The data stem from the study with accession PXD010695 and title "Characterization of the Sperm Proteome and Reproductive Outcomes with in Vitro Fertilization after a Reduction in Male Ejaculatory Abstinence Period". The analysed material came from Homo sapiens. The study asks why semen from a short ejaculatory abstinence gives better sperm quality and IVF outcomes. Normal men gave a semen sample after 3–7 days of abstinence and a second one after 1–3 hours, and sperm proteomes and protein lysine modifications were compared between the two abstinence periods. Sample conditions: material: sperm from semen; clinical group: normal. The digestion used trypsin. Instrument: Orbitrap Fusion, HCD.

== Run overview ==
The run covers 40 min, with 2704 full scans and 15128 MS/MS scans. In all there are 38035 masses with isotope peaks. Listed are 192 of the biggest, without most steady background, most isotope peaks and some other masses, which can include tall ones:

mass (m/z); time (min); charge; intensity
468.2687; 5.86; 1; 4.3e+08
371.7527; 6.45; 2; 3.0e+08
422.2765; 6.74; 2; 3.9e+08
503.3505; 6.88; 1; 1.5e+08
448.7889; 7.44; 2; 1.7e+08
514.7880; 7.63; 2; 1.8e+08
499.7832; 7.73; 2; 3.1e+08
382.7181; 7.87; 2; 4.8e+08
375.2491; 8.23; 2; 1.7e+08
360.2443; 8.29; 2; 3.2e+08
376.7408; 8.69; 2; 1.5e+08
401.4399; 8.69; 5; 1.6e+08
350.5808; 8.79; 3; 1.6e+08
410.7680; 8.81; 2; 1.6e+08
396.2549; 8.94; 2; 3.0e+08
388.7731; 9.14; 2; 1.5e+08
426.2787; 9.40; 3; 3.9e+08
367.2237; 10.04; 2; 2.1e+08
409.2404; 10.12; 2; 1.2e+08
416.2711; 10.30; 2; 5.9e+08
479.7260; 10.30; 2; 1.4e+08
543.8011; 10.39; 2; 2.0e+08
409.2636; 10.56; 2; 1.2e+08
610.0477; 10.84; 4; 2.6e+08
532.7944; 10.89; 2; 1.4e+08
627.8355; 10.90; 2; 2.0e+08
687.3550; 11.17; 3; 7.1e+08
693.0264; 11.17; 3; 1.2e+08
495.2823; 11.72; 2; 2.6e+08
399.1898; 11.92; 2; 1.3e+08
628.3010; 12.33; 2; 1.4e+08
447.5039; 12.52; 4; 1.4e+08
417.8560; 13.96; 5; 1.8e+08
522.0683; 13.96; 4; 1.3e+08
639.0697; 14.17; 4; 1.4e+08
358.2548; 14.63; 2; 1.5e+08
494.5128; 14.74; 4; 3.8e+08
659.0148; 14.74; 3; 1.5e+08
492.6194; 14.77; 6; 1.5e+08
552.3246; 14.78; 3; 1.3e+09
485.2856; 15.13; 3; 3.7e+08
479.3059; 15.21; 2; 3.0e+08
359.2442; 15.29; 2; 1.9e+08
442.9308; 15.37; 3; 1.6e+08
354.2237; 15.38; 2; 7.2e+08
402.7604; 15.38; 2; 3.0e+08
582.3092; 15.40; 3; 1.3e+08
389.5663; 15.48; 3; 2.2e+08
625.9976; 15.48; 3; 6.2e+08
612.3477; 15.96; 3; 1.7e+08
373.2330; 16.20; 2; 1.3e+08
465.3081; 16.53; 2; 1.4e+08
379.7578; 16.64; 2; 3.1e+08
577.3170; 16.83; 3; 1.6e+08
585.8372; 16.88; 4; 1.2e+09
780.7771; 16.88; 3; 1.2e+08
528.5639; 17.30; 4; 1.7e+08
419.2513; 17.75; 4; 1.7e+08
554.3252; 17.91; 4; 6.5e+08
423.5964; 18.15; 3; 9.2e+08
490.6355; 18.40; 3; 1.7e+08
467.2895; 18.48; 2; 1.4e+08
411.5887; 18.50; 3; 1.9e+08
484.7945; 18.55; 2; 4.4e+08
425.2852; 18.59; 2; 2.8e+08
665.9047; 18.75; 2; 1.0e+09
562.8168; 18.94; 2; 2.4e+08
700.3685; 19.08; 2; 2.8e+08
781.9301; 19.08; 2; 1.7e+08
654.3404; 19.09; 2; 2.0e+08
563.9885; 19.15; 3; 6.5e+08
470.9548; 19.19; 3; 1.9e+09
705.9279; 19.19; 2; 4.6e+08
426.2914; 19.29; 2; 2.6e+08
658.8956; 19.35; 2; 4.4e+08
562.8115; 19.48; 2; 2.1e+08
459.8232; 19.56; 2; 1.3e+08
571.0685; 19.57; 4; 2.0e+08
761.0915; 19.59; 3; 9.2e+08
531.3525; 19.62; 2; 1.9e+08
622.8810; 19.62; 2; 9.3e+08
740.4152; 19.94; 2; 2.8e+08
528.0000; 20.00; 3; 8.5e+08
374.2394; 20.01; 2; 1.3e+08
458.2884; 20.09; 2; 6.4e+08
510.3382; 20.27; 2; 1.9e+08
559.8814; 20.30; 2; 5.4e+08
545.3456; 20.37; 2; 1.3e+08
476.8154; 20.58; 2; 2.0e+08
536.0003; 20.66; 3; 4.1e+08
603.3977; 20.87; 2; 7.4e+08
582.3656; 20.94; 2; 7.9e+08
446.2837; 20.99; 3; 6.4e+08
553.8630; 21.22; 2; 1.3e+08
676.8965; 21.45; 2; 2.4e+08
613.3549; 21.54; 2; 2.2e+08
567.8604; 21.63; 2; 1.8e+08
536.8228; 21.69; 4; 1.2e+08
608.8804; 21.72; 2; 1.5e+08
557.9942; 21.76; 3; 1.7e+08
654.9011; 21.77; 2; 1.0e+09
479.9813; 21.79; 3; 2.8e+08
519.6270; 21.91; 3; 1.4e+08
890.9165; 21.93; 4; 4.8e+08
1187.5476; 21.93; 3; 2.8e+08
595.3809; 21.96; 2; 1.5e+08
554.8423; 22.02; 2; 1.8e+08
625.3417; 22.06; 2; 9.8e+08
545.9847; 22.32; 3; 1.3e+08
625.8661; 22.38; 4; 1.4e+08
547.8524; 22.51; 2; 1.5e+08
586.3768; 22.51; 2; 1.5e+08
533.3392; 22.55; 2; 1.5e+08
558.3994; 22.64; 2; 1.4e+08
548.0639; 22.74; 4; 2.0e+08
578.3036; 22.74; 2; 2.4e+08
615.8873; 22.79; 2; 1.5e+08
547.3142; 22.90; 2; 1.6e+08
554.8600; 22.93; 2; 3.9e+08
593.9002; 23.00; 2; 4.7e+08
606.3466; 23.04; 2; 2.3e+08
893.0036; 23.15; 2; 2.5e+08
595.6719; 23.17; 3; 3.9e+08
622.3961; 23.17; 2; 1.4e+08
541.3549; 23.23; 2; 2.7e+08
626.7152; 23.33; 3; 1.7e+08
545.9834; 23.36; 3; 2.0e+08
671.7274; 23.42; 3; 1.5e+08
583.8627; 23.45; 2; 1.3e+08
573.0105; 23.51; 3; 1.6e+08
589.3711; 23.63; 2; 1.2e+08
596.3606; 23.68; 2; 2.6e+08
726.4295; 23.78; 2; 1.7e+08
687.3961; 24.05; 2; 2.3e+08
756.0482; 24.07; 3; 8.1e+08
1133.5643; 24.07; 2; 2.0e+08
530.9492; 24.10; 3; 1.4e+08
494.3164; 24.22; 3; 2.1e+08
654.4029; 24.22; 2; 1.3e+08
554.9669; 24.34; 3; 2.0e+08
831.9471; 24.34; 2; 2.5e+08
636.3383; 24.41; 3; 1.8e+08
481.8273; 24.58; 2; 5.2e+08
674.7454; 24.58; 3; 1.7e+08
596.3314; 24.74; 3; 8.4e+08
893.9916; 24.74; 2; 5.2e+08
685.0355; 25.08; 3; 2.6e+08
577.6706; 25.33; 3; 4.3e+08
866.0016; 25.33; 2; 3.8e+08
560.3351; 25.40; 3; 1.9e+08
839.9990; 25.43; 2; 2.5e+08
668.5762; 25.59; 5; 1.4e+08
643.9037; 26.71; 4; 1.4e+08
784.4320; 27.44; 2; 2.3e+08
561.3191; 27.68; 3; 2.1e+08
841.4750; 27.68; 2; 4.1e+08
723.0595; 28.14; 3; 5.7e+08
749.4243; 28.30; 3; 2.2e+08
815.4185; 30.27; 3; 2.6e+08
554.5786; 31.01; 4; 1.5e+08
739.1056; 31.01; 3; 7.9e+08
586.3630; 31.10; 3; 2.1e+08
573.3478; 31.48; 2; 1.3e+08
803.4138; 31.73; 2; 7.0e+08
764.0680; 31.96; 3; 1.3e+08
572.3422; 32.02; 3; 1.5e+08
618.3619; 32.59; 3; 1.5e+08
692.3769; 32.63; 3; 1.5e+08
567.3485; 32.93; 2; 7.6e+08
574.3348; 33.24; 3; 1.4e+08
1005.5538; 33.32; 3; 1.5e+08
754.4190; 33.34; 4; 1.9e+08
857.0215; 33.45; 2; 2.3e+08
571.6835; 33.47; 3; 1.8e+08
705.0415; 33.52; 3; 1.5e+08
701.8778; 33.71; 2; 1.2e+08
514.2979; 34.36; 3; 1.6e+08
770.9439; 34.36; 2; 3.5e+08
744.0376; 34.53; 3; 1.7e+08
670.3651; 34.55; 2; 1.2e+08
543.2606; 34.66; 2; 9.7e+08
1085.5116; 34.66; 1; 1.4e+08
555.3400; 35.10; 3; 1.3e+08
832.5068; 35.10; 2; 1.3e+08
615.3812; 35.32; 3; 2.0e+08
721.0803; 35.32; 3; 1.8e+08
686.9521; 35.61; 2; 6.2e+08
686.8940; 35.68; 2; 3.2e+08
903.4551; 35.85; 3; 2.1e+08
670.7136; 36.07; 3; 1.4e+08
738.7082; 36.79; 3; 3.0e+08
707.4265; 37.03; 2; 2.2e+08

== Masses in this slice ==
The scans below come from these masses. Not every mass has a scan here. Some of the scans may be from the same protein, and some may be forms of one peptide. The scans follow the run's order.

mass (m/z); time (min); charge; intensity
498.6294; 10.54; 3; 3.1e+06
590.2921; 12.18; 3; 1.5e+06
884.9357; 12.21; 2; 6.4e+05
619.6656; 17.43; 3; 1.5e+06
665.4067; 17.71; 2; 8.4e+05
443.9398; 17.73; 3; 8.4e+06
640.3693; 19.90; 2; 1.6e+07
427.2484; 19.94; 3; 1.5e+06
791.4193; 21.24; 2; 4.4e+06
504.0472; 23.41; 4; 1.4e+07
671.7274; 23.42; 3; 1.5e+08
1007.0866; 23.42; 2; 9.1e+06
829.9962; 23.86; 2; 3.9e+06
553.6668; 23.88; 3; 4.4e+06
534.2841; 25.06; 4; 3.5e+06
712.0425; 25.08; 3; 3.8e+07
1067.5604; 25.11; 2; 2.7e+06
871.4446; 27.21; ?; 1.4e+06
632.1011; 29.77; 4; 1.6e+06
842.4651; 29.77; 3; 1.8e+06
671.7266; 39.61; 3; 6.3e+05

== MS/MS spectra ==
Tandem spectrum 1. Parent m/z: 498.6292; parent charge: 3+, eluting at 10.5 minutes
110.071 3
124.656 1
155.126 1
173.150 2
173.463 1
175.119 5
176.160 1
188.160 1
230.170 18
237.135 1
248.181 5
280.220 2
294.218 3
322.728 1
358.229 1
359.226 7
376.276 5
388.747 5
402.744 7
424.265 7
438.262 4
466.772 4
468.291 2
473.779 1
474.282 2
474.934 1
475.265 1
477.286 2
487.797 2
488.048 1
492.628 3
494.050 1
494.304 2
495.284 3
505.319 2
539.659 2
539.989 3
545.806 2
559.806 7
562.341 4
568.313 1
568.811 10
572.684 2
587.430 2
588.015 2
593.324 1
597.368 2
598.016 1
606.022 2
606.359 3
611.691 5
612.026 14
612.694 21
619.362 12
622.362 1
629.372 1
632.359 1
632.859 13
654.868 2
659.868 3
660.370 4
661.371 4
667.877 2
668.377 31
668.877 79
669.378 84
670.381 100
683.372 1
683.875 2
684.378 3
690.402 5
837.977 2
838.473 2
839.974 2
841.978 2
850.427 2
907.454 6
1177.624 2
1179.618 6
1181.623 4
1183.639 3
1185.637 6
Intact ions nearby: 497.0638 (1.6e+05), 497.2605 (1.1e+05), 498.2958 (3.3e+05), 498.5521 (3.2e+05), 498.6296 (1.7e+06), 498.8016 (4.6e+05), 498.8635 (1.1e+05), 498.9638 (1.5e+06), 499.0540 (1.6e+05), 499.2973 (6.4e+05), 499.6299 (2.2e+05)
Peak identities:
* 230.17 = tag ion
* 619.36 = y(4)
* 402.74 = b(3)^2
* 559.81 = b(7)^2
* 907.45 = y(7)
* 376.28 = y(1)
* 690.40 = y(5)
* 438.26 = b(4)^2
* 466.77 = b(5)^2
* 562.34 = y(3)
* 492.63 = prec-H2O^3
* 294.22 = b(1)^2
* 495.28 = b(6)^2
* 505.32 = y(2)
* 850.43 = y(6)
* 587.43 = b(1)
* 322.73 = b(2)^2
Likeliest peptide: (tmt)-K(tmt)GC(cam)AGGEK(tmt)
Conf.: strong, 90%
Protein: Heat shock-related 70 kDa protein 2 (HSPA2, P54652)

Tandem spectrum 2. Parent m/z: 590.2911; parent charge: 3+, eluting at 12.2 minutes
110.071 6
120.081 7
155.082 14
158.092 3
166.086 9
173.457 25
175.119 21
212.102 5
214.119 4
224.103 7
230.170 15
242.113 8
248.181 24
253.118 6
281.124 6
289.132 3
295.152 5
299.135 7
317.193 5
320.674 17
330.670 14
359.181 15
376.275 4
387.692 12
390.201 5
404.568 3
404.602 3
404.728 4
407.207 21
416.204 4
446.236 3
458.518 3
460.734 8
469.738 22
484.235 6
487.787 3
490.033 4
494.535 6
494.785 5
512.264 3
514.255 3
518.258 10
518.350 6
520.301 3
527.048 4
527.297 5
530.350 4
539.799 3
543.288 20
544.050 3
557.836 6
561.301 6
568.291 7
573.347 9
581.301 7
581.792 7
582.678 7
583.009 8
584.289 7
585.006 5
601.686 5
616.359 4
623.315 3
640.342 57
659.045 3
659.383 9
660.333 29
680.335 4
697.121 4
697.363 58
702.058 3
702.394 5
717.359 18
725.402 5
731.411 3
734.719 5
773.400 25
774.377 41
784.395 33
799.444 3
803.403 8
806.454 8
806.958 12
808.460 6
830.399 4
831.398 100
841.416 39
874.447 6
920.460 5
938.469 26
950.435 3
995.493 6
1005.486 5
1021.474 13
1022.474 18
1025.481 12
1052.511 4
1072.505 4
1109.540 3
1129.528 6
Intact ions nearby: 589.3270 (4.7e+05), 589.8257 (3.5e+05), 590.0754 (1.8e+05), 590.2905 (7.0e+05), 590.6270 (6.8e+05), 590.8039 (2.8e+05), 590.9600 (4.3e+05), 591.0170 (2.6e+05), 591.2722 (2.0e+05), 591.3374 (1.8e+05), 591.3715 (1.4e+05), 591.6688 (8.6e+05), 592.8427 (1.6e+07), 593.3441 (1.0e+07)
Peak identities:
* 831.40 = b(8)
* 697.36 = y(7)
* 640.34 = y(6)
* 774.38 = b(7)
* 841.42 = y(9)
* 784.40 = y(8)
* 660.33 = b(5)
* 938.47 = y(10)
* 469.74 = y(10)^2
* 175.12 = y(1)
* 543.29 = y(5)
* 717.36 = b(6)
* 320.67 = y(6)^2
* 230.17 = tag ion
* 155.08 = int(GP)
* 518.26 = b(3)
* 803.40 = a(8)
* 242.11 = int(PGS)
* 460.73 = y(10)-H2O^2
* 584.29 = prec-H2O^3
* 224.10 = int(PGS-H2O)
* 299.14 = int(GPGS)
* 1129.53 = b(12)
* 995.49 = y(11)
* 317.19 = y(3)
* 212.10 = int(GGP)
* 390.20 = b(1)
* 920.46 = y(10)-H2O
* 680.34 = y(7)-NH3
* 1052.51 = y(12)
* 1072.51 = b(11)
* 1109.54 = y(13)
* 623.32 = y(6)-NH3
* 158.09 = y(1)-NH3
* 446.24 = y(4)
Likeliest peptide: (tmt)-C(cam)AGAAGGGPGSGPPEAAR
Conf.: very strong, 99%
Protein: RalBP1-associated Eps domain-containing protein 2 (REPS2, Q8NFH8)

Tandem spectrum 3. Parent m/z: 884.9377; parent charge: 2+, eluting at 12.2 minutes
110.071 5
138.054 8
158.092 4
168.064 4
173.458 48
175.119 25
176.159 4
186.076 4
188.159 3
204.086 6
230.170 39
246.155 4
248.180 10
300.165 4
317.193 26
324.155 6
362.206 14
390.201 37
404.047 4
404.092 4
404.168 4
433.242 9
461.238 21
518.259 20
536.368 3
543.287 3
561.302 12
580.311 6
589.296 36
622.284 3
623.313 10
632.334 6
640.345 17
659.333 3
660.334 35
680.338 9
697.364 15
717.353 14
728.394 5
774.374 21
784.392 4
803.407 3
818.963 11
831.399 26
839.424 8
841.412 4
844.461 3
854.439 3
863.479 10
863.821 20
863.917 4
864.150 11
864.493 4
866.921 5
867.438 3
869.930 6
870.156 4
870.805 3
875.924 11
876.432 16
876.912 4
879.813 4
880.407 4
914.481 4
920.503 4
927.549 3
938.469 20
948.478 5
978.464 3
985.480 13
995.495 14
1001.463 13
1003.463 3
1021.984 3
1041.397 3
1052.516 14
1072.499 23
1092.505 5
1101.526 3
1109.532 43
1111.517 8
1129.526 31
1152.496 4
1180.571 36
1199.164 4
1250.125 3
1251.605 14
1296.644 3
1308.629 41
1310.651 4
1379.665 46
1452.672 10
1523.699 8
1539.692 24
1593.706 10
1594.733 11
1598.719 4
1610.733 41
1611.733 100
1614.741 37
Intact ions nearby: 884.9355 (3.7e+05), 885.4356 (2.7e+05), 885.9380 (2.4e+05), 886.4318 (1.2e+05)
The same neutral mass as scan 2, in a different charge state and at about the same time. Recurring here: scan 2's y(6), y(7), y(8), y(9), y(10), y(11), y(12) and y(13).
Peak identities:
* 1379.67 = y(17)
* 1109.53 = y(13)
* 1308.63 = y(16)
* 230.17 = tag ion
* 390.20 = b(1)
* 1180.57 = y(14)
* 589.30 = b(4)
* 660.33 = b(5)
* 1129.53 = b(12)
* 831.40 = b(8)
* 317.19 = y(3)
* 175.12 = y(1)
* 1072.50 = b(11)
* 461.24 = b(2)
* 774.37 = b(7)
* 938.47 = y(10)
* 518.26 = b(3)
* 640.35 = y(6)
* 876.43 = prec-H2O^2 13C
* 697.36 = y(7)
* 1052.52 = y(12)
* 362.21 = a(1)
* 717.35 = b(6)
* 1251.61 = y(15)
* 995.50 = y(11)
* 985.48 = b(10)
* 561.30 = a(4)
* 1594.73 = b(17)
* 875.92 = prec-H2O^2
* 1452.67 = b(15)
* 623.31 = y(6)-NH3
* 433.24 = a(2)
* 680.34 = y(7)-NH3
* 1111.52 = b(12)-H2O
* 1523.70 = b(16)
* 324.16 = int(PPE)
* 632.33 = a(5)
* 1092.51 = y(13)-NH3
* 300.17 = y(3)-NH3
* 841.41 = y(9)
* 246.16 = y(2)
* 784.39 = y(8)
* 158.09 = y(1)-NH3
* 1101.53 = a(12)
* 978.46 = y(11)-NH3
* 803.41 = a(8)
* 543.29 = y(5)
Likeliest peptide: (tmt)-C(cam)AGAAGGGPGSGPPEAAR
Conf.: very strong, 99%
Protein: RalBP1-associated Eps domain-containing protein 2 (REPS2, Q8NFH8)

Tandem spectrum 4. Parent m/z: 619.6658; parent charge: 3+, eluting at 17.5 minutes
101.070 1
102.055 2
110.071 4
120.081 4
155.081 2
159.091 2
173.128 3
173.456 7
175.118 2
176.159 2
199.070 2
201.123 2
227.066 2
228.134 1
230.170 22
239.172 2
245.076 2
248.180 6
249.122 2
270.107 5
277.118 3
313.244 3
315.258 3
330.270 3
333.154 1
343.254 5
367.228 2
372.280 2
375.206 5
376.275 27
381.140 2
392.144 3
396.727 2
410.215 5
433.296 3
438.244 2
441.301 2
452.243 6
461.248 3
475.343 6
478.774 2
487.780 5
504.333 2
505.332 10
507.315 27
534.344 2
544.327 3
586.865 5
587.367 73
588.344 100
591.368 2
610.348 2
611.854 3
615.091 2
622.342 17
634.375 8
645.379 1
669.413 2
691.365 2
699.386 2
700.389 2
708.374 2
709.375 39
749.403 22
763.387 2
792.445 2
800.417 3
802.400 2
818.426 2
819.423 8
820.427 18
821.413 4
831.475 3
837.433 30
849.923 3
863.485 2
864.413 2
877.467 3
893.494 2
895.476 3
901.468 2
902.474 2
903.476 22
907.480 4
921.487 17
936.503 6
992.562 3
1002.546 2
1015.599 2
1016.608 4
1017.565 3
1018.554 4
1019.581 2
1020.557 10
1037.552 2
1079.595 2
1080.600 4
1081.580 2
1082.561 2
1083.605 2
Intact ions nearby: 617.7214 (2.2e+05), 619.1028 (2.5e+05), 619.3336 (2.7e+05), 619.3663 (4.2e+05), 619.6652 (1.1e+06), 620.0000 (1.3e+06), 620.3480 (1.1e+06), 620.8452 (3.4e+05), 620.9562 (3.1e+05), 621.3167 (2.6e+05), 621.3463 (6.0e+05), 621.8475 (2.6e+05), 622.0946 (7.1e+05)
Peak identities:
* 709.38 = y(4)
* 837.43 = y(5)
* 507.32 = y(2)
* 376.28 = y(1)
* 903.48 = b(6)-H2O
* 230.17 = tag ion
* 749.40 = b(4)
* 921.49 = b(6)
* 622.34 = y(3)
* 1020.56 = b(7)
* 505.33 = b(2)
* 634.38 = b(3)
* 819.42 = y(5)-H2O
* 936.50 = y(6)
* 452.24 = b(6)-H2O^2
* 410.22 = y(5)-H2O^2
* 375.21 = b(4)^2
* 120.08 = immonium F
* 392.14 = int(FED)
* 173.13 = int(TV-CO)
* 992.56 = a(7)
* 330.27 = a(1)
* 277.12 = int(FE)
* 461.25 = b(6)^2
* 1002.55 = b(7)-H2O
* 893.49 = a(6)
* 245.08 = int(ED)
* 102.06 = immonium E
* 691.37 = y(4)-H2O
* 201.12 = int(TV)
* 249.12 = int(FE-CO)
* 1037.55 = y(7)
* 227.07 = int(ED-H2O)
* 101.07 = immonium Q
* 228.13 = int(VQ)
Likeliest peptide: K(tmt)FEDATVQSDMK(tmt)
Conf.: very strong, 99%
Protein: Heat shock-related 70 kDa protein 2 (HSPA2, P54652)

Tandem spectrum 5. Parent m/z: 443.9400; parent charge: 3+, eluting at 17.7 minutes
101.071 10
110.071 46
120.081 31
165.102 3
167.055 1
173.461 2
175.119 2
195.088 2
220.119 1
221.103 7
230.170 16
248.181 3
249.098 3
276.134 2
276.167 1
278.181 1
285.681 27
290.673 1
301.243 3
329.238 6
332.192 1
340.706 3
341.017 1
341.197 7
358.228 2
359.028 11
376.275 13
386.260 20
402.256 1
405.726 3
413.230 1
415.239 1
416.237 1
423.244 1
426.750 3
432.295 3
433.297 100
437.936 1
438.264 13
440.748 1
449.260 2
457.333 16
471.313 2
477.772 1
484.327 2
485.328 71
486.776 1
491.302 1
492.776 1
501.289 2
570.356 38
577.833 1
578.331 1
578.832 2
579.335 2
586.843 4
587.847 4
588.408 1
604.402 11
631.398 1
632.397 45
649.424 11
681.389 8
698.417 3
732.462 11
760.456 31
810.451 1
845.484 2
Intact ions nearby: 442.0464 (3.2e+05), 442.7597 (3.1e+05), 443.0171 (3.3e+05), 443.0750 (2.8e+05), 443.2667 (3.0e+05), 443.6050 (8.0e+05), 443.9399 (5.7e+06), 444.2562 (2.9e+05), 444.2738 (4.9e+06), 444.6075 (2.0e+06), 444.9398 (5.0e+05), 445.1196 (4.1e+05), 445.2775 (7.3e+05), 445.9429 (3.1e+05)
Peak identities:
* 433.30 = y(2)
* 485.33 = b(3)
* 110.07 = immonium H
* 632.40 = b(4)
* 570.36 = y(3)
* 120.08 = immonium F
* 760.46 = b(5)
* 285.68 = y(3)^2
* 386.26 = b(2)
* 457.33 = a(3)
* 230.17 = tag ion
* 438.26 = prec-NH3^3
* 376.28 = y(1)
* 604.40 = a(4)
* 732.46 = a(5)
* 101.07 = immonium Q
* 681.39 = y(4)-NH3
* 341.20 = y(4)-NH3^2
* 329.24 = b(1)
* 301.24 = a(1)
* 698.42 = y(4)
* 276.13 = int(FQ)
* 449.26 = b(6)^2
* 845.48 = y(5)
* 501.29 = y(7)^2
* 195.09 = int(HG)
* 477.77 = b(7)^2
* 423.24 = y(5)^2
* 437.94 = prec-H2O^3
* 440.75 = b(6)-NH3^2
* 492.78 = y(7)-NH3^2
Likeliest peptide: (tmt)-VGVFQHGK(tmt)
Conf.: very strong, 99%
Protein: Heat shock-related 70 kDa protein 2 (HSPA2, P54652) (or a close relative)

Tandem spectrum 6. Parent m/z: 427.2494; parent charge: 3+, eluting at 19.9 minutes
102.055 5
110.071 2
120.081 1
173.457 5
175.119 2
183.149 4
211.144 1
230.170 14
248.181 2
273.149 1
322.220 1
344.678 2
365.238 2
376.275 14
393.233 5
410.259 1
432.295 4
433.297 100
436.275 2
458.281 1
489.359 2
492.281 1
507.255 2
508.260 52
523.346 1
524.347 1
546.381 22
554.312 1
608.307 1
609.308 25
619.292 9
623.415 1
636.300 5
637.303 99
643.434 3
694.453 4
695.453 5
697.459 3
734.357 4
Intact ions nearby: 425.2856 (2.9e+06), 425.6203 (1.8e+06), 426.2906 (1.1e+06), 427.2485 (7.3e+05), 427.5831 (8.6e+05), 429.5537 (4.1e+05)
Peak identities:
* 433.30 = y(2)
* 637.30 = b(3)
* 508.26 = b(2)
* 609.31 = a(3)
* 546.38 = y(3)
* 230.17 = tag ion
* 376.28 = y(1)
* 619.29 = b(3)-H2O
* 393.23 = b(1)
* 102.06 = immonium E
* 183.15 = int(PL-CO)
* 734.36 = b(4)
* 643.43 = y(4)
* 365.24 = a(1)
* 322.22 = y(4)^2
* 211.14 = int(PL)
Likeliest peptide: (tmt)-YDEPLGK(tmt)
Conf.: very strong, 99%
Protein: Tubulin-folding cofactor B (TBCB, Q99426)

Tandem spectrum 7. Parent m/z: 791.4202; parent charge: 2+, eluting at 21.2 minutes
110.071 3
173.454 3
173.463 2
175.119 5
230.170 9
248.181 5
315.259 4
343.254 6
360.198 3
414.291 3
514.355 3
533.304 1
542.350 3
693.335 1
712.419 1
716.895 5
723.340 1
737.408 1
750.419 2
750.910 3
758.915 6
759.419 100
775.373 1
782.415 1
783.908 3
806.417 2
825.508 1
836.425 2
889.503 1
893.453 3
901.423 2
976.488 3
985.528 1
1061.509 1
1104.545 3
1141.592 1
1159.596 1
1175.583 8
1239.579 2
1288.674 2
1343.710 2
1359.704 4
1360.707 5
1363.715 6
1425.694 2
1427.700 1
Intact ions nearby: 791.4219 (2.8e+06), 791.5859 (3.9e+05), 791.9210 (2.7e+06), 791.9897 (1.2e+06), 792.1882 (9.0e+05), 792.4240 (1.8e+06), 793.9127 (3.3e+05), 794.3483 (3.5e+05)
Peak identities:
* 759.42 = prec-CH4SO^2
* 230.17 = tag ion
* 1175.58 = y(11)-CH4SO
* 343.25 = b(1)
* 175.12 = y(1)
* 315.26 = a(1)
* 414.29 = b(2)
* 1104.55 = y(10)-CH4SO
* 542.35 = b(3)
* 893.45 = y(8)
* 976.49 = y(9)-CH4SO
* 514.36 = a(3)
* 806.42 = y(7)
* 1239.58 = y(11)
* 1343.71 = b(11)-CH4SO
* 693.34 = y(6)
* 825.51 = b(6)-CH4SO
* 1159.60 = b(9)-CH4SO
* 712.42 = b(5)-CH4SO
* 985.53 = b(7)-CH4SO
* 889.50 = b(6)
* 533.30 = y(5)
* 782.42 = prec-H2O^2
Likeliest peptide: (tmt)-LAQM(ox)SIC(cam)SSLAR
Conf.: strong, 90%
Protein: 3'(2'),5'-bisphosphate nucleotidase 1 (BPNT1, O95861)

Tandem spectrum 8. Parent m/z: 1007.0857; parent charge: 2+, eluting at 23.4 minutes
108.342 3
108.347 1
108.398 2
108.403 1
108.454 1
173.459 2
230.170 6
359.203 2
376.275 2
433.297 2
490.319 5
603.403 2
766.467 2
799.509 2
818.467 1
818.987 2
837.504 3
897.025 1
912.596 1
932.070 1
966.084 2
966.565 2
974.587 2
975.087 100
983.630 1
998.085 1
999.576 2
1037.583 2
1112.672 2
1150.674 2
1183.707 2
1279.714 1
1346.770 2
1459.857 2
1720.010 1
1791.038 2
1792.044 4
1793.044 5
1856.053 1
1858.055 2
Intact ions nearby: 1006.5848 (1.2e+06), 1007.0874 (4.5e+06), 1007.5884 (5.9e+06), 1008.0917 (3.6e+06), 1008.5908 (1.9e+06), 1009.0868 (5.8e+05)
Peak identities:
* 975.09 = prec-CH4SO^2
* 230.17 = tag ion
* 490.32 = y(3)
* 837.50 = y(6)
* 1037.58 = y(8)
* 603.40 = y(4)
* 1112.67 = b(6)-CH4SO
* 799.51 = b(3)-CH4SO
* 1346.77 = b(8)-CH4SO
* 1459.86 = b(9)-CH4SO
* 766.47 = y(5)
* 1183.71 = b(7)-CH4SO
* 376.28 = y(1)
* 433.30 = y(2)
* 1150.67 = y(9)
* 818.99 = y(11)^2
* 912.60 = b(4)-CH4SO
* 998.09 = prec-H2O^2
* 983.63 = b(5)-CH4SO
* 1279.71 = y(10)
Likeliest peptide: (tmt)-M(ox)K(tmt)EIAEAYLGGK(tmt)
Conf.: strong, 90%
Protein: Heat shock-related 70 kDa protein 2 (HSPA2, P54652)

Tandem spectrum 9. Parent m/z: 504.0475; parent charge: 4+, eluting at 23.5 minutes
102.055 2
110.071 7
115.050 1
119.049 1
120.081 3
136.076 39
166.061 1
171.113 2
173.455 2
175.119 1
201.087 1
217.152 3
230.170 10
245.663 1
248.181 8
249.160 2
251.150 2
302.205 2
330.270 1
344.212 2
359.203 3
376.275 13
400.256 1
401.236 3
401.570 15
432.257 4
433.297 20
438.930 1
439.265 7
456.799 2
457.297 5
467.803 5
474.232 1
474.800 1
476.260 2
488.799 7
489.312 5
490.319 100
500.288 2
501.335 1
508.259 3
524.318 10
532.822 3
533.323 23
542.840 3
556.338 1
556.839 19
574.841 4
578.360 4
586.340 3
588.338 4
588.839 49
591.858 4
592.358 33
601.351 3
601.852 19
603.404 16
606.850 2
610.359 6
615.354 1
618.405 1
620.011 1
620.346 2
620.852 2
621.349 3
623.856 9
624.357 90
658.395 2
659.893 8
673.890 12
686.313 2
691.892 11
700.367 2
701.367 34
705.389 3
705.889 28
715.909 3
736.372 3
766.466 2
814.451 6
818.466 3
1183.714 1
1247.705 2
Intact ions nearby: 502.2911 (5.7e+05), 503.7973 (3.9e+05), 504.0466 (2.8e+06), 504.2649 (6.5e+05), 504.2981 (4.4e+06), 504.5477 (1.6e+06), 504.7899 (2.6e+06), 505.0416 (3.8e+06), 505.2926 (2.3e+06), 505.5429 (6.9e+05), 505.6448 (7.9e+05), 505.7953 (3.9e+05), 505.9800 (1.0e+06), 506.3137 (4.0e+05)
Same neutral mass as scan 8, at another charge and at about the same time. The peaks in common include that scan's y(1), y(2), y(3), y(4) and y(5).
Peak identities:
* 490.32 = y(3)
* 624.36 = b(7)^2
* 588.84 = b(6)^2
* 136.08 = immonium Y
* 705.89 = b(8)^2
* 433.30 = y(2)
* 603.40 = y(4)
* 376.28 = y(1)
* 230.17 = tag ion
* 524.32 = b(5)^2
* 488.80 = b(4)^2
* 432.26 = b(3)^2
* 217.15 = y(2)^2
* 102.06 = immonium E
* 302.21 = y(4)^2
* 171.11 = int(LG)
* 766.47 = y(5)
* 1247.71 = b(7)
* 201.09 = int(AE)
* 245.66 = y(3)^2
* 115.05 = int(GG)
* 1183.71 = b(7)-CH4SO
* 615.35 = b(7)-H2O^2
Likeliest peptide: (tmt)-M(ox)K(tmt)EIAEAYLGGK(tmt)
Conf.: very strong, 99%
Protein: Heat shock-related 70 kDa protein 2 (HSPA2, P54652)

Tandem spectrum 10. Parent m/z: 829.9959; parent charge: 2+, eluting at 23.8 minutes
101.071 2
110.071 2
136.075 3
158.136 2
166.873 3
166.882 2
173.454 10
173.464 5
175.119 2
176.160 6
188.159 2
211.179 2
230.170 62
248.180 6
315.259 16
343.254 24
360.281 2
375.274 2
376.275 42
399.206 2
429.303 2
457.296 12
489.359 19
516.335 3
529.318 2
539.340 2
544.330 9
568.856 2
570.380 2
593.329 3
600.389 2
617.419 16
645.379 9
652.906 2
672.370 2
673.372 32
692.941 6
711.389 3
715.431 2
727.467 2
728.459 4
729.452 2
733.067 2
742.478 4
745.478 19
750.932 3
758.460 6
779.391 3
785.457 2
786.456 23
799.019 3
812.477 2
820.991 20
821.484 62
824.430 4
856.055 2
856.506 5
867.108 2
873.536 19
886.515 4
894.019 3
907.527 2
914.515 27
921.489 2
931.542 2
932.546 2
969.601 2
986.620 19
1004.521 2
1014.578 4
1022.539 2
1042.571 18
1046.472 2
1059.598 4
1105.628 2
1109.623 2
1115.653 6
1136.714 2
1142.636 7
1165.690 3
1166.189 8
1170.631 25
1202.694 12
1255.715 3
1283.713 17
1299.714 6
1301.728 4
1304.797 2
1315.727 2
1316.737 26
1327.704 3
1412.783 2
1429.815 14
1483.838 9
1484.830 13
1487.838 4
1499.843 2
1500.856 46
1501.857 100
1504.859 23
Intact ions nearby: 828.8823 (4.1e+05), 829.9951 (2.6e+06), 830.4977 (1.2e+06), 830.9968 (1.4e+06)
Peak identities:
* 230.17 = tag ion
* 821.48 = prec-NH3^2
* 376.28 = y(1)
* 673.37 = b(4)
* 914.52 = b(6)
* 1316.74 = y(9)
* 1170.63 = b(8)
* 343.25 = b(1)
* 786.46 = b(5)
* 820.99 = prec-H2O^2
* 489.36 = y(2)
* 745.48 = y(4)
* 873.54 = y(5)
* 986.62 = y(6)
* 1042.57 = b(7)
* 1283.71 = b(9)
* 617.42 = y(3)
* 315.26 = a(1)
* 1202.69 = y(8)
* 457.30 = b(2)
* 645.38 = a(4)
* 544.33 = b(3)
* 1142.64 = a(8)
* 1115.65 = y(7)
* 758.46 = a(5)
* 1299.71 = y(9)-NH3
* 856.51 = y(5)-NH3
* 886.52 = a(6)
* 1014.58 = a(7)
* 516.34 = a(3)
* 1255.72 = a(9)
* 727.47 = y(4)-H2O
* 101.07 = immonium Q
* 600.39 = y(3)-NH3
* 429.30 = a(2)
* 969.60 = y(6)-NH3
Likeliest peptide: (tmt)-LNSELQQQLK(tmt)
Conf.: very strong, 99%
Protein: RalBP1-associated Eps domain-containing protein 2 (REPS2, Q8NFH8) (or a close relative)

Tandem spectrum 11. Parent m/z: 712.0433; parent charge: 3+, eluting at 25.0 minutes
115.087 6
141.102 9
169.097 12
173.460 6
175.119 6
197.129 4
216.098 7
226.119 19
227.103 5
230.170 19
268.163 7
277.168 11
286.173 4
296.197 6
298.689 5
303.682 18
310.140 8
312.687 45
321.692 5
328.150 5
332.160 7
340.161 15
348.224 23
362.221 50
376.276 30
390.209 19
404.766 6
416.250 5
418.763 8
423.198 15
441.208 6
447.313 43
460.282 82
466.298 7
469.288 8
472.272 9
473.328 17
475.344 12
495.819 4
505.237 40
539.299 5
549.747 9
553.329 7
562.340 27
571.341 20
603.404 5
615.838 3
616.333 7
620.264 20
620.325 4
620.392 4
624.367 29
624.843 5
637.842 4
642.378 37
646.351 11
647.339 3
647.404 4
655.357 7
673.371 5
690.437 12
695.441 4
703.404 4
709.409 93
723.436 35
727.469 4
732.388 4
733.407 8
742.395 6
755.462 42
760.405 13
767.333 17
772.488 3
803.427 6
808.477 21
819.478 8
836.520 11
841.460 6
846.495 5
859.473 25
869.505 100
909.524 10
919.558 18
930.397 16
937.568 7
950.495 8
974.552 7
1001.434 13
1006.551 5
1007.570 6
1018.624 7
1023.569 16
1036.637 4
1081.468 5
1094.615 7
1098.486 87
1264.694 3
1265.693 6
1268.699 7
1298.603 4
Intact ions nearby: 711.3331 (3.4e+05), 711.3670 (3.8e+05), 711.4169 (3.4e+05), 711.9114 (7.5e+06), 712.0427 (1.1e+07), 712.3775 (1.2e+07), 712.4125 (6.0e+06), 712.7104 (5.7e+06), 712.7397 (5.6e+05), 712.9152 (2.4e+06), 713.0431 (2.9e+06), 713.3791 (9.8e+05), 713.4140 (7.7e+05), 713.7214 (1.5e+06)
Peak identities:
* 1098.49 = y(9)
* 460.28 = b(7)-H2O^2
* 362.22 = b(5)^2
* 312.69 = b(4)^2
* 505.24 = y(4)
* 723.44 = b(5)
* 624.37 = b(4)
* 620.26 = y(5)
* 390.21 = y(3)
* 230.17 = tag ion
* 919.56 = b(7)-H2O
* 303.68 = b(4)-H2O^2
* 767.33 = y(6)
* 930.40 = y(7)
* 1001.43 = y(8)
* 277.17 = b(3)^2
* 836.52 = b(6)
* 549.75 = y(9)^2
* 418.76 = b(6)^2
* 469.29 = b(7)^2
* 937.57 = b(7)
* 268.16 = b(3)-H2O^2
* 553.33 = b(3)
* 332.16 = int(PAY)
* 466.30 = b(2)
* 1018.62 = b(8)-H2O
* 175.12 = y(1)
* 1081.47 = y(9)-NH3
* 1298.60 = y(11)
* 695.44 = a(5)
* 1036.64 = b(8)
Likeliest peptide: (tmt)-VHSAVITVPAYFN(deam)DSQR
Conf.: very strong, 99%
Protein: Heat shock-related 70 kDa protein 2 (HSPA2, P54652)

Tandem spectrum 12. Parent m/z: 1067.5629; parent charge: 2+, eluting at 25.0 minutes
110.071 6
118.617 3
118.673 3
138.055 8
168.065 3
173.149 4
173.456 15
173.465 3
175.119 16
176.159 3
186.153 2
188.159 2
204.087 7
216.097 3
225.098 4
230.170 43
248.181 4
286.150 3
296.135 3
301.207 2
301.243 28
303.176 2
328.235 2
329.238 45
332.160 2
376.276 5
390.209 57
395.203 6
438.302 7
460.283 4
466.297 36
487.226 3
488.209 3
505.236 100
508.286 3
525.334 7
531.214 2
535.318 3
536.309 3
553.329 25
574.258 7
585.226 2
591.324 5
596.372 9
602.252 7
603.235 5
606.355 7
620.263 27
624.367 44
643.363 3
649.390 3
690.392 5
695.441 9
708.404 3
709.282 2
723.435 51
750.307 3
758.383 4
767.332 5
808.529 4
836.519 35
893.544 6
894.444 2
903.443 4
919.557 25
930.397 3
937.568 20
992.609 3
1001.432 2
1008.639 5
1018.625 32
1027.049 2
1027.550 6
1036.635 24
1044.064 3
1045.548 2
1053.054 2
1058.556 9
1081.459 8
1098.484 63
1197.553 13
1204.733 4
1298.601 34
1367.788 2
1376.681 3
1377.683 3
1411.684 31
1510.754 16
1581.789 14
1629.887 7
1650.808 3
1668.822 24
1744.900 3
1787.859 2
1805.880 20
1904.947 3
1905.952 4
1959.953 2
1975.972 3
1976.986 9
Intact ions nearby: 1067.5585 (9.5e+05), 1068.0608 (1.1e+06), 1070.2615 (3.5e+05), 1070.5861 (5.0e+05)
The same neutral mass as scan 11, in a different charge state and at about the same time. Shared peaks include scan 11's y(3), y(4), y(5), y(6), y(7), y(8), y(9) and y(11).
Peak identities:
* 505.24 = y(4)
* 1098.48 = y(9)
* 390.21 = y(3)
* 723.44 = b(5)
* 329.24 = b(1)
* 624.37 = b(4)
* 230.17 = tag ion
* 466.30 = b(2)
* 836.52 = b(6)
* 1298.60 = y(11)
* 1018.63 = b(8)-H2O
* 1411.68 = y(12)
* 301.24 = a(1)
* 620.26 = y(5)
* 919.56 = b(7)-H2O
* 553.33 = b(3)
* 1668.82 = y(15)
* 1036.64 = b(8)
* 1805.88 = y(16)
* 937.57 = b(7)
* 1510.75 = y(13)
* 175.12 = y(1)
* 1581.79 = y(14)
* 1197.55 = y(10)
* 695.44 = a(5)
* 596.37 = a(4)
* 1058.56 = prec-H2O^2
* 1081.46 = y(9)-NH3
* 438.30 = a(2)
* 1629.89 = b(13)
* 606.36 = b(4)-H2O
* 602.25 = y(5)-H2O
* 525.33 = a(3)
* 395.20 = int(HSAV)
* 110.07 = immonium H
* 1008.64 = a(8)
* 603.24 = y(5)-NH3
* 767.33 = y(6)
* 225.10 = int(HS)
* 1204.73 = b(10)
* 808.53 = a(6)
* 903.44 = y(16)^2
* 488.21 = y(4)-NH3
* 1744.90 = b(14)
* 930.40 = y(7)
* 1650.81 = y(15)-H2O
* 535.32 = b(3)-H2O
* 296.14 = int(HSA)
* 286.15 = y(2)-NH3
* 216.10 = int(SQ)
* 487.23 = y(4)-H2O
* 750.31 = y(6)-NH3
* 303.18 = y(2)
* 332.16 = int(PAY)
* 1367.79 = b(11)
* 1001.43 = y(8)
* 894.44 = y(16)-H2O^2
* 709.28 = int(PAYFN(deam)D)
* 1787.86 = y(16)-H2O
Likeliest peptide: (tmt)-VHSAVITVPAYFN(deam)DSQR
Conf.: very strong, 99%
Protein: Heat shock-related 70 kDa protein 2 (HSPA2, P54652)

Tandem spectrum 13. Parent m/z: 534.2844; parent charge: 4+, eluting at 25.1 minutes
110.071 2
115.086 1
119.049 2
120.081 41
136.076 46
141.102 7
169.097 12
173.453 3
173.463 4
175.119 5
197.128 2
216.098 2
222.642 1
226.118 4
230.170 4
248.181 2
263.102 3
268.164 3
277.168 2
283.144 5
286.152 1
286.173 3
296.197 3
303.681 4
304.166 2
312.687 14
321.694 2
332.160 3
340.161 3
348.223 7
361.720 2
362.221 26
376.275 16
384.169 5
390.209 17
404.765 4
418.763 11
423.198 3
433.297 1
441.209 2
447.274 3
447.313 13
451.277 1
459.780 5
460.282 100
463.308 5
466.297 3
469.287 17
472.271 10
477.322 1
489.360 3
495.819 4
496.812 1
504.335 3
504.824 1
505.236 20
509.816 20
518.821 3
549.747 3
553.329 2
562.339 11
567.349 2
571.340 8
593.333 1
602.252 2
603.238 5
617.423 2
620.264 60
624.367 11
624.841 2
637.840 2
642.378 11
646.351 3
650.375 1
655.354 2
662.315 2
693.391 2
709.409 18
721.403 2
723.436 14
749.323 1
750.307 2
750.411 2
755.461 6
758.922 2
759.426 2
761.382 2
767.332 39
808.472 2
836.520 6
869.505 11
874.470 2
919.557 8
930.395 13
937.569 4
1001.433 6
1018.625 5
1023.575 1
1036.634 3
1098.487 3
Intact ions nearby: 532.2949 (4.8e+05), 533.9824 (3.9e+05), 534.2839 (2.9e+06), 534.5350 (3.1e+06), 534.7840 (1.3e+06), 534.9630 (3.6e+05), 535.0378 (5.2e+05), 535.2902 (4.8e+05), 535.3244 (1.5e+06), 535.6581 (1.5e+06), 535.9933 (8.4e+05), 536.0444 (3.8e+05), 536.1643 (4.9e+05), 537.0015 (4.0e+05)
The same neutral mass as scan 11, at another charge and at about the same time. Shared peaks include that scan's y(3), y(4), y(5), y(6), y(7), y(8), y(9) and y(9)^2.
Peak identities:
* 460.28 = b(7)-H2O^2
* 620.26 = y(5)
* 136.08 = immonium Y
* 120.08 = immonium F
* 767.33 = y(6)
* 362.22 = b(5)^2
* 505.24 = y(4)
* 509.82 = b(8)-H2O^2
* 390.21 = y(3)
* 469.29 = b(7)^2
* 723.44 = b(5)
* 312.69 = b(4)^2
* 930.40 = y(7)
* 169.10 = int(PA)
* 418.76 = b(6)^2
* 624.37 = b(4)
* 919.56 = b(7)-H2O
* 141.10 = int(PA-CO)
* 836.52 = b(6)
* 1001.43 = y(8)
* 1018.63 = b(8)-H2O
* 175.12 = y(1)
* 384.17 = y(6)^2
* 603.24 = y(5)-NH3
* 303.68 = b(4)-H2O^2
* 937.57 = b(7)
* 230.17 = tag ion
* 1036.63 = b(8)
* 263.10 = int(FN(deam))
* 332.16 = int(PAY)
* 518.82 = b(8)^2
* 549.75 = y(9)^2
* 1098.49 = y(9)
* 466.30 = b(2)
* 268.16 = b(3)-H2O^2
* 277.17 = b(3)^2
* 197.13 = int(VP)
* 602.25 = y(5)-H2O
* 567.35 = b(9)^2
* 750.31 = y(6)-NH3
* 553.33 = b(3)
* 216.10 = int(SQ)
* 110.07 = immonium H
* 286.15 = y(2)-NH3
* 749.32 = y(6)-H2O
Likeliest peptide: (tmt)-VHSAVITVPAYFN(deam)DSQR
Conf.: very strong, 99%
Protein: Heat shock-related 70 kDa protein 2 (HSPA2, P54652)

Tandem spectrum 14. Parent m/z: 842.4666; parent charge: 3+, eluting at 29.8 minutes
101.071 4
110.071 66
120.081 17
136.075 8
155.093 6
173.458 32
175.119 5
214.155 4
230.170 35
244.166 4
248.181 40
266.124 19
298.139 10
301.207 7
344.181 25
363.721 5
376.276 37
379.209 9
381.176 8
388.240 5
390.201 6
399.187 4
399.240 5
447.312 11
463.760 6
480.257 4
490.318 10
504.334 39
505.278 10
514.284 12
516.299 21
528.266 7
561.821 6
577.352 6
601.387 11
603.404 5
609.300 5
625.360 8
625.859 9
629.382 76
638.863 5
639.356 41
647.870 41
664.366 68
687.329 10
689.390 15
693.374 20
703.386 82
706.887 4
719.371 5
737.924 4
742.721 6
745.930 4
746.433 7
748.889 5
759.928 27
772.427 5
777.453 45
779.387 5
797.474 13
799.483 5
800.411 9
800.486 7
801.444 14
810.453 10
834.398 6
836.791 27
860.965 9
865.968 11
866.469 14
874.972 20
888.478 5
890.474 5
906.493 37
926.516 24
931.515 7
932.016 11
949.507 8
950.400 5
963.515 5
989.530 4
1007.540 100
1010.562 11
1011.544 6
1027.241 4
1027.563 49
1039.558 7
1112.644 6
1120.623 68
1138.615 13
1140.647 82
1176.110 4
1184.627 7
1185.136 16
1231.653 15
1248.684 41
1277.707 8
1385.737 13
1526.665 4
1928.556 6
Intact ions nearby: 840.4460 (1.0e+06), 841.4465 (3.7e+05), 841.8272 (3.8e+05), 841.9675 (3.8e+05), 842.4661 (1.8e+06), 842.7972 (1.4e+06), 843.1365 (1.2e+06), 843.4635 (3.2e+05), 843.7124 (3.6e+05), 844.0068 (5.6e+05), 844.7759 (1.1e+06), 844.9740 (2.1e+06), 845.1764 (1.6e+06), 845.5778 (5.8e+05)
Peak identities:
* 1007.54 = y(7)
* 703.39 = b(11)^2
* 1140.65 = b(9)
* 629.38 = b(4)
* 1120.62 = y(8)
* 664.37 = y(4)
* 110.07 = immonium H
* 1027.56 = b(8)
* 777.45 = y(5)
* 639.36 = b(10)^2
* 1248.68 = y(9)
* 504.33 = y(3)
* 906.49 = y(6)
* 376.28 = y(1)
* 230.17 = tag ion
* 759.93 = b(12)^2
* 836.79 = prec-NH3^3
* 344.18 = int(ETL)
* 926.52 = b(7)
* 516.30 = b(3)
* 874.97 = b(14)^2
* 693.37 = y(10)^2
* 266.12 = int(HQ)
* 1231.65 = y(9)-NH3
* 801.44 = b(13)-H2O^2
* 866.47 = b(14)-H2O^2 13C
* 1385.74 = y(10)
* 797.47 = b(6)
* 865.97 = b(14)-H2O^2
* 447.31 = y(2)
* 932.02 = b(15)^2 13C
* 601.39 = a(4)
* 810.45 = b(13)^2
* 298.14 = int(PAE)
* 379.21 = int(LHQ)
* 1277.71 = b(10)
* 931.52 = b(15)^2
* 301.21 = b(1)
* 388.24 = b(2)
* 888.48 = y(6)-H2O
* 480.26 = int(TLHQ)
* 989.53 = y(7)-H2O
* 101.07 = immonium Q
* 399.19 = int(PAET)
Likeliest peptide: (tmt)-ASQLPAETLHQITELC(cam)GAK(tmt)
Conf.: very strong, 99%
Protein: RalBP1-associated Eps domain-containing protein 2 (REPS2, Q8NFH8)

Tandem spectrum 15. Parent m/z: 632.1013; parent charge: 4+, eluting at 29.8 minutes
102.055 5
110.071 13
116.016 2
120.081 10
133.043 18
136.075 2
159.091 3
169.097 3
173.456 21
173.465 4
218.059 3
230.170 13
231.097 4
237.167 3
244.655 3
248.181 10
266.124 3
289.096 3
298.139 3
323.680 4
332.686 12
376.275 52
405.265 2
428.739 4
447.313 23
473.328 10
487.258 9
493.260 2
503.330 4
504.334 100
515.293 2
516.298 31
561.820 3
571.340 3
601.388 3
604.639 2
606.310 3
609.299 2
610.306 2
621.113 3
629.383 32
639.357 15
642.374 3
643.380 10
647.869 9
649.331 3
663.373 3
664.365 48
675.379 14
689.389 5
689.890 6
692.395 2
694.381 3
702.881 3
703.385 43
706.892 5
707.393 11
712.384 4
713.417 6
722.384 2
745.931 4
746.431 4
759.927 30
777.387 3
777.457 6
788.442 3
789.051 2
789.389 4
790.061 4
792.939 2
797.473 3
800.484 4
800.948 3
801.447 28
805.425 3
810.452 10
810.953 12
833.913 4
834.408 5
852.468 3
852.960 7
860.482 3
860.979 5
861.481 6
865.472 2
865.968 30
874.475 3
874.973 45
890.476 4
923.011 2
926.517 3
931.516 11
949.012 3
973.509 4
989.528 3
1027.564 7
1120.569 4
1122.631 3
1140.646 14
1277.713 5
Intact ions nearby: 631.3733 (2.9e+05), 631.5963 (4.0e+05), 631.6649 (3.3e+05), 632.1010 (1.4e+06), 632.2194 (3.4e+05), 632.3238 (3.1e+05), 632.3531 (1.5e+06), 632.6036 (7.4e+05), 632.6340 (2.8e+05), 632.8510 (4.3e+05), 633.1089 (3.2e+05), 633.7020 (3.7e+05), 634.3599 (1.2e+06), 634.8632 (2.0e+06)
Same neutral mass as scan 14, in a different charge state and at about the same time. Recurring here: scan 14's b(13)^2, b(14)^2, b(15)^2, y(1), y(2), y(3), y(4) and y(5).
Peak identities:
* 504.33 = y(3)
* 376.28 = y(1)
* 664.37 = y(4)
* 874.97 = b(14)^2
* 703.39 = b(11)^2
* 629.38 = b(4)
* 516.30 = b(3)
* 759.93 = b(12)^2
* 865.97 = b(14)-H2O^2
* 801.45 = b(13)-H2O^2
* 447.31 = y(2)
* 133.04 = immonium C(cam)
* 639.36 = b(10)^2
* 1140.65 = b(9)
* 230.17 = tag ion
* 110.07 = immonium H
* 810.95 = b(13)^2 13C
* 332.69 = y(4)^2
* 931.52 = b(15)^2
* 810.45 = b(13)^2
* 1027.56 = b(8)
* 777.46 = y(5)
* 1277.71 = b(10)
* 102.06 = immonium E
* 231.10 = int(ET)
* 289.10 = int(C(cam)GA)
* 694.38 = b(11)-H2O^2
* 926.52 = b(7)
* 949.01 = y(15)^2
* 218.06 = int(C(cam)G)
* 298.14 = int(PAE)
* 169.10 = int(PA)
* 1122.63 = b(9)-H2O
* 649.33 = int(PAETLH)
* 989.53 = y(7)-H2O
* 797.47 = b(6)
* 601.39 = a(4)
* 266.12 = int(HQ)
Likeliest peptide: (tmt)-ASQLPAETLHQITELC(cam)GAK(tmt)
Conf.: very strong, 99%
Protein: RalBP1-associated Eps domain-containing protein 2 (REPS2, Q8NFH8)

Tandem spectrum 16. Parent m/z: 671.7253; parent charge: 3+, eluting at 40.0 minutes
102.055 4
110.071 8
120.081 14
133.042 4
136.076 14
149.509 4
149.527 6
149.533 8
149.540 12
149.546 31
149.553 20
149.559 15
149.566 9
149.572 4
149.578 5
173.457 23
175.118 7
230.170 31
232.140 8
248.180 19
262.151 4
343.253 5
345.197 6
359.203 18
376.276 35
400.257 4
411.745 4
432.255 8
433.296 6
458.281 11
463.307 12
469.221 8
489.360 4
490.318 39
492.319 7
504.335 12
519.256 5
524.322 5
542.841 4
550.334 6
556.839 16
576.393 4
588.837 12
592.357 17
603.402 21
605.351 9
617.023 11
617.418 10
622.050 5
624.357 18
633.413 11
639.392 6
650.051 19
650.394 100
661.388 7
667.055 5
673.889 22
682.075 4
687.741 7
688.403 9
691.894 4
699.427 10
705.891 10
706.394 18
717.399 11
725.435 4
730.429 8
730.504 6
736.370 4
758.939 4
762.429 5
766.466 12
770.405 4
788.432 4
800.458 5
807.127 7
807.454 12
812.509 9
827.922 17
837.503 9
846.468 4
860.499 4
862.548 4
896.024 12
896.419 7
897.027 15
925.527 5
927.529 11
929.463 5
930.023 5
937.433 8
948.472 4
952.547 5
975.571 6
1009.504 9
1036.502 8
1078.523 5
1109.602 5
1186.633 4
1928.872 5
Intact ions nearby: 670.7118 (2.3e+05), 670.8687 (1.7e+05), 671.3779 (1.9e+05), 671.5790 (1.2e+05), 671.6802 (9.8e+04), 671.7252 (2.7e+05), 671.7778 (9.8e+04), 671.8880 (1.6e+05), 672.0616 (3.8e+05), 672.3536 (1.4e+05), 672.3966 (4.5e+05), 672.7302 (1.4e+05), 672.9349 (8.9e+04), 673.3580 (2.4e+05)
The same neutral mass as scan 8, in a different charge state, but 17 min later. Recurring here: scan 8's y(1), y(2), y(3), y(4), y(5) and y(6).
Peak identities:
* 650.39 = prec-CH4SO^3
* 490.32 = y(3)
* 376.28 = y(1)
* 230.17 = tag ion
* 603.40 = y(4)
* 624.36 = b(7)^2
* 136.08 = immonium Y
* 588.84 = b(6)^2
* 766.47 = y(5)
* 705.89 = b(8)^2
* 837.50 = y(6)
* 432.26 = b(3)^2
* 433.30 = y(2)
* 762.43 = b(9)^2
* 524.32 = b(5)^2
* 102.06 = immonium E
Likeliest peptide: (tmt)-M(ox)K(tmt)EIAEAYLGGK(tmt)
Conf.: very strong, 99%
Protein: Heat shock-related 70 kDa protein 2 (HSPA2, P54652)

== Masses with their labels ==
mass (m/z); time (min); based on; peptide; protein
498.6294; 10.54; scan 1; (tmt)-K(tmt)GC(cam)AGGEK(tmt); HSPA2
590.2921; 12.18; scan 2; (tmt)-C(cam)AGAAGGGPGSGPPEAAR; REPS2
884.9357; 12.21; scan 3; (tmt)-C(cam)AGAAGGGPGSGPPEAAR; REPS2
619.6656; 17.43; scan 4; K(tmt)FEDATVQSDMK(tmt); HSPA2
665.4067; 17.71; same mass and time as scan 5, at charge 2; (tmt)-VGVFQHGK(tmt); HSPA2 (or a close relative)
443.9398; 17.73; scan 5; (tmt)-VGVFQHGK(tmt); HSPA2 (or a close relative)
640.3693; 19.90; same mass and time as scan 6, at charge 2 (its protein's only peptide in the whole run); (tmt)-YDEPLGK(tmt); TBCB (rests on one peptide)
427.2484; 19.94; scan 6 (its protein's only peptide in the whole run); (tmt)-YDEPLGK(tmt); TBCB (rests on one peptide)
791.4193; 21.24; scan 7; (tmt)-LAQM(ox)SIC(cam)SSLAR; BPNT1
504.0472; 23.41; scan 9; (tmt)-M(ox)K(tmt)EIAEAYLGGK(tmt); HSPA2
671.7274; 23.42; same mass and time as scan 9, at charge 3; (tmt)-M(ox)K(tmt)EIAEAYLGGK(tmt); HSPA2
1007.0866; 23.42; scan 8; (tmt)-M(ox)K(tmt)EIAEAYLGGK(tmt); HSPA2
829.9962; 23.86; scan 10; (tmt)-LNSELQQQLK(tmt); REPS2 (or a close relative)
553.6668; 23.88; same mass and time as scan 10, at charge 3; (tmt)-LNSELQQQLK(tmt); REPS2 (or a close relative)
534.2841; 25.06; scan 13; (tmt)-VHSAVITVPAYFN(deam)DSQR; HSPA2
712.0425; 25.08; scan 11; (tmt)-VHSAVITVPAYFN(deam)DSQR; HSPA2
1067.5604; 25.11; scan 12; (tmt)-VHSAVITVPAYFN(deam)DSQR; HSPA2
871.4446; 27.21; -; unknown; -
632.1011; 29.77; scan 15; (tmt)-ASQLPAETLHQITELC(cam)GAK(tmt); REPS2
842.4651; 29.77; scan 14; (tmt)-ASQLPAETLHQITELC(cam)GAK(tmt); REPS2
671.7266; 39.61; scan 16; (tmt)-M(ox)K(tmt)EIAEAYLGGK(tmt); HSPA2

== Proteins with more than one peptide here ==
- Scans 1, 4, 5, 8, 9, 11, 12, 13 and 16: 5 peptides of Heat shock-related 70 kDa protein 2 (HSPA2, P54652). These scans cover residues 19-26, 78-89, 128-156 and 189-196 of its 639 residues. 1 of the peptides could also come from a close relative.
- Scans 2, 3, 10, 14 and 15: 3 peptides of RalBP1-associated Eps domain-containing protein 2 (REPS2, Q8NFH8). These scans cover residues 45-62, 81-99 and 629-638 of its 660 residues. 1 of the peptides could also come from a close relative.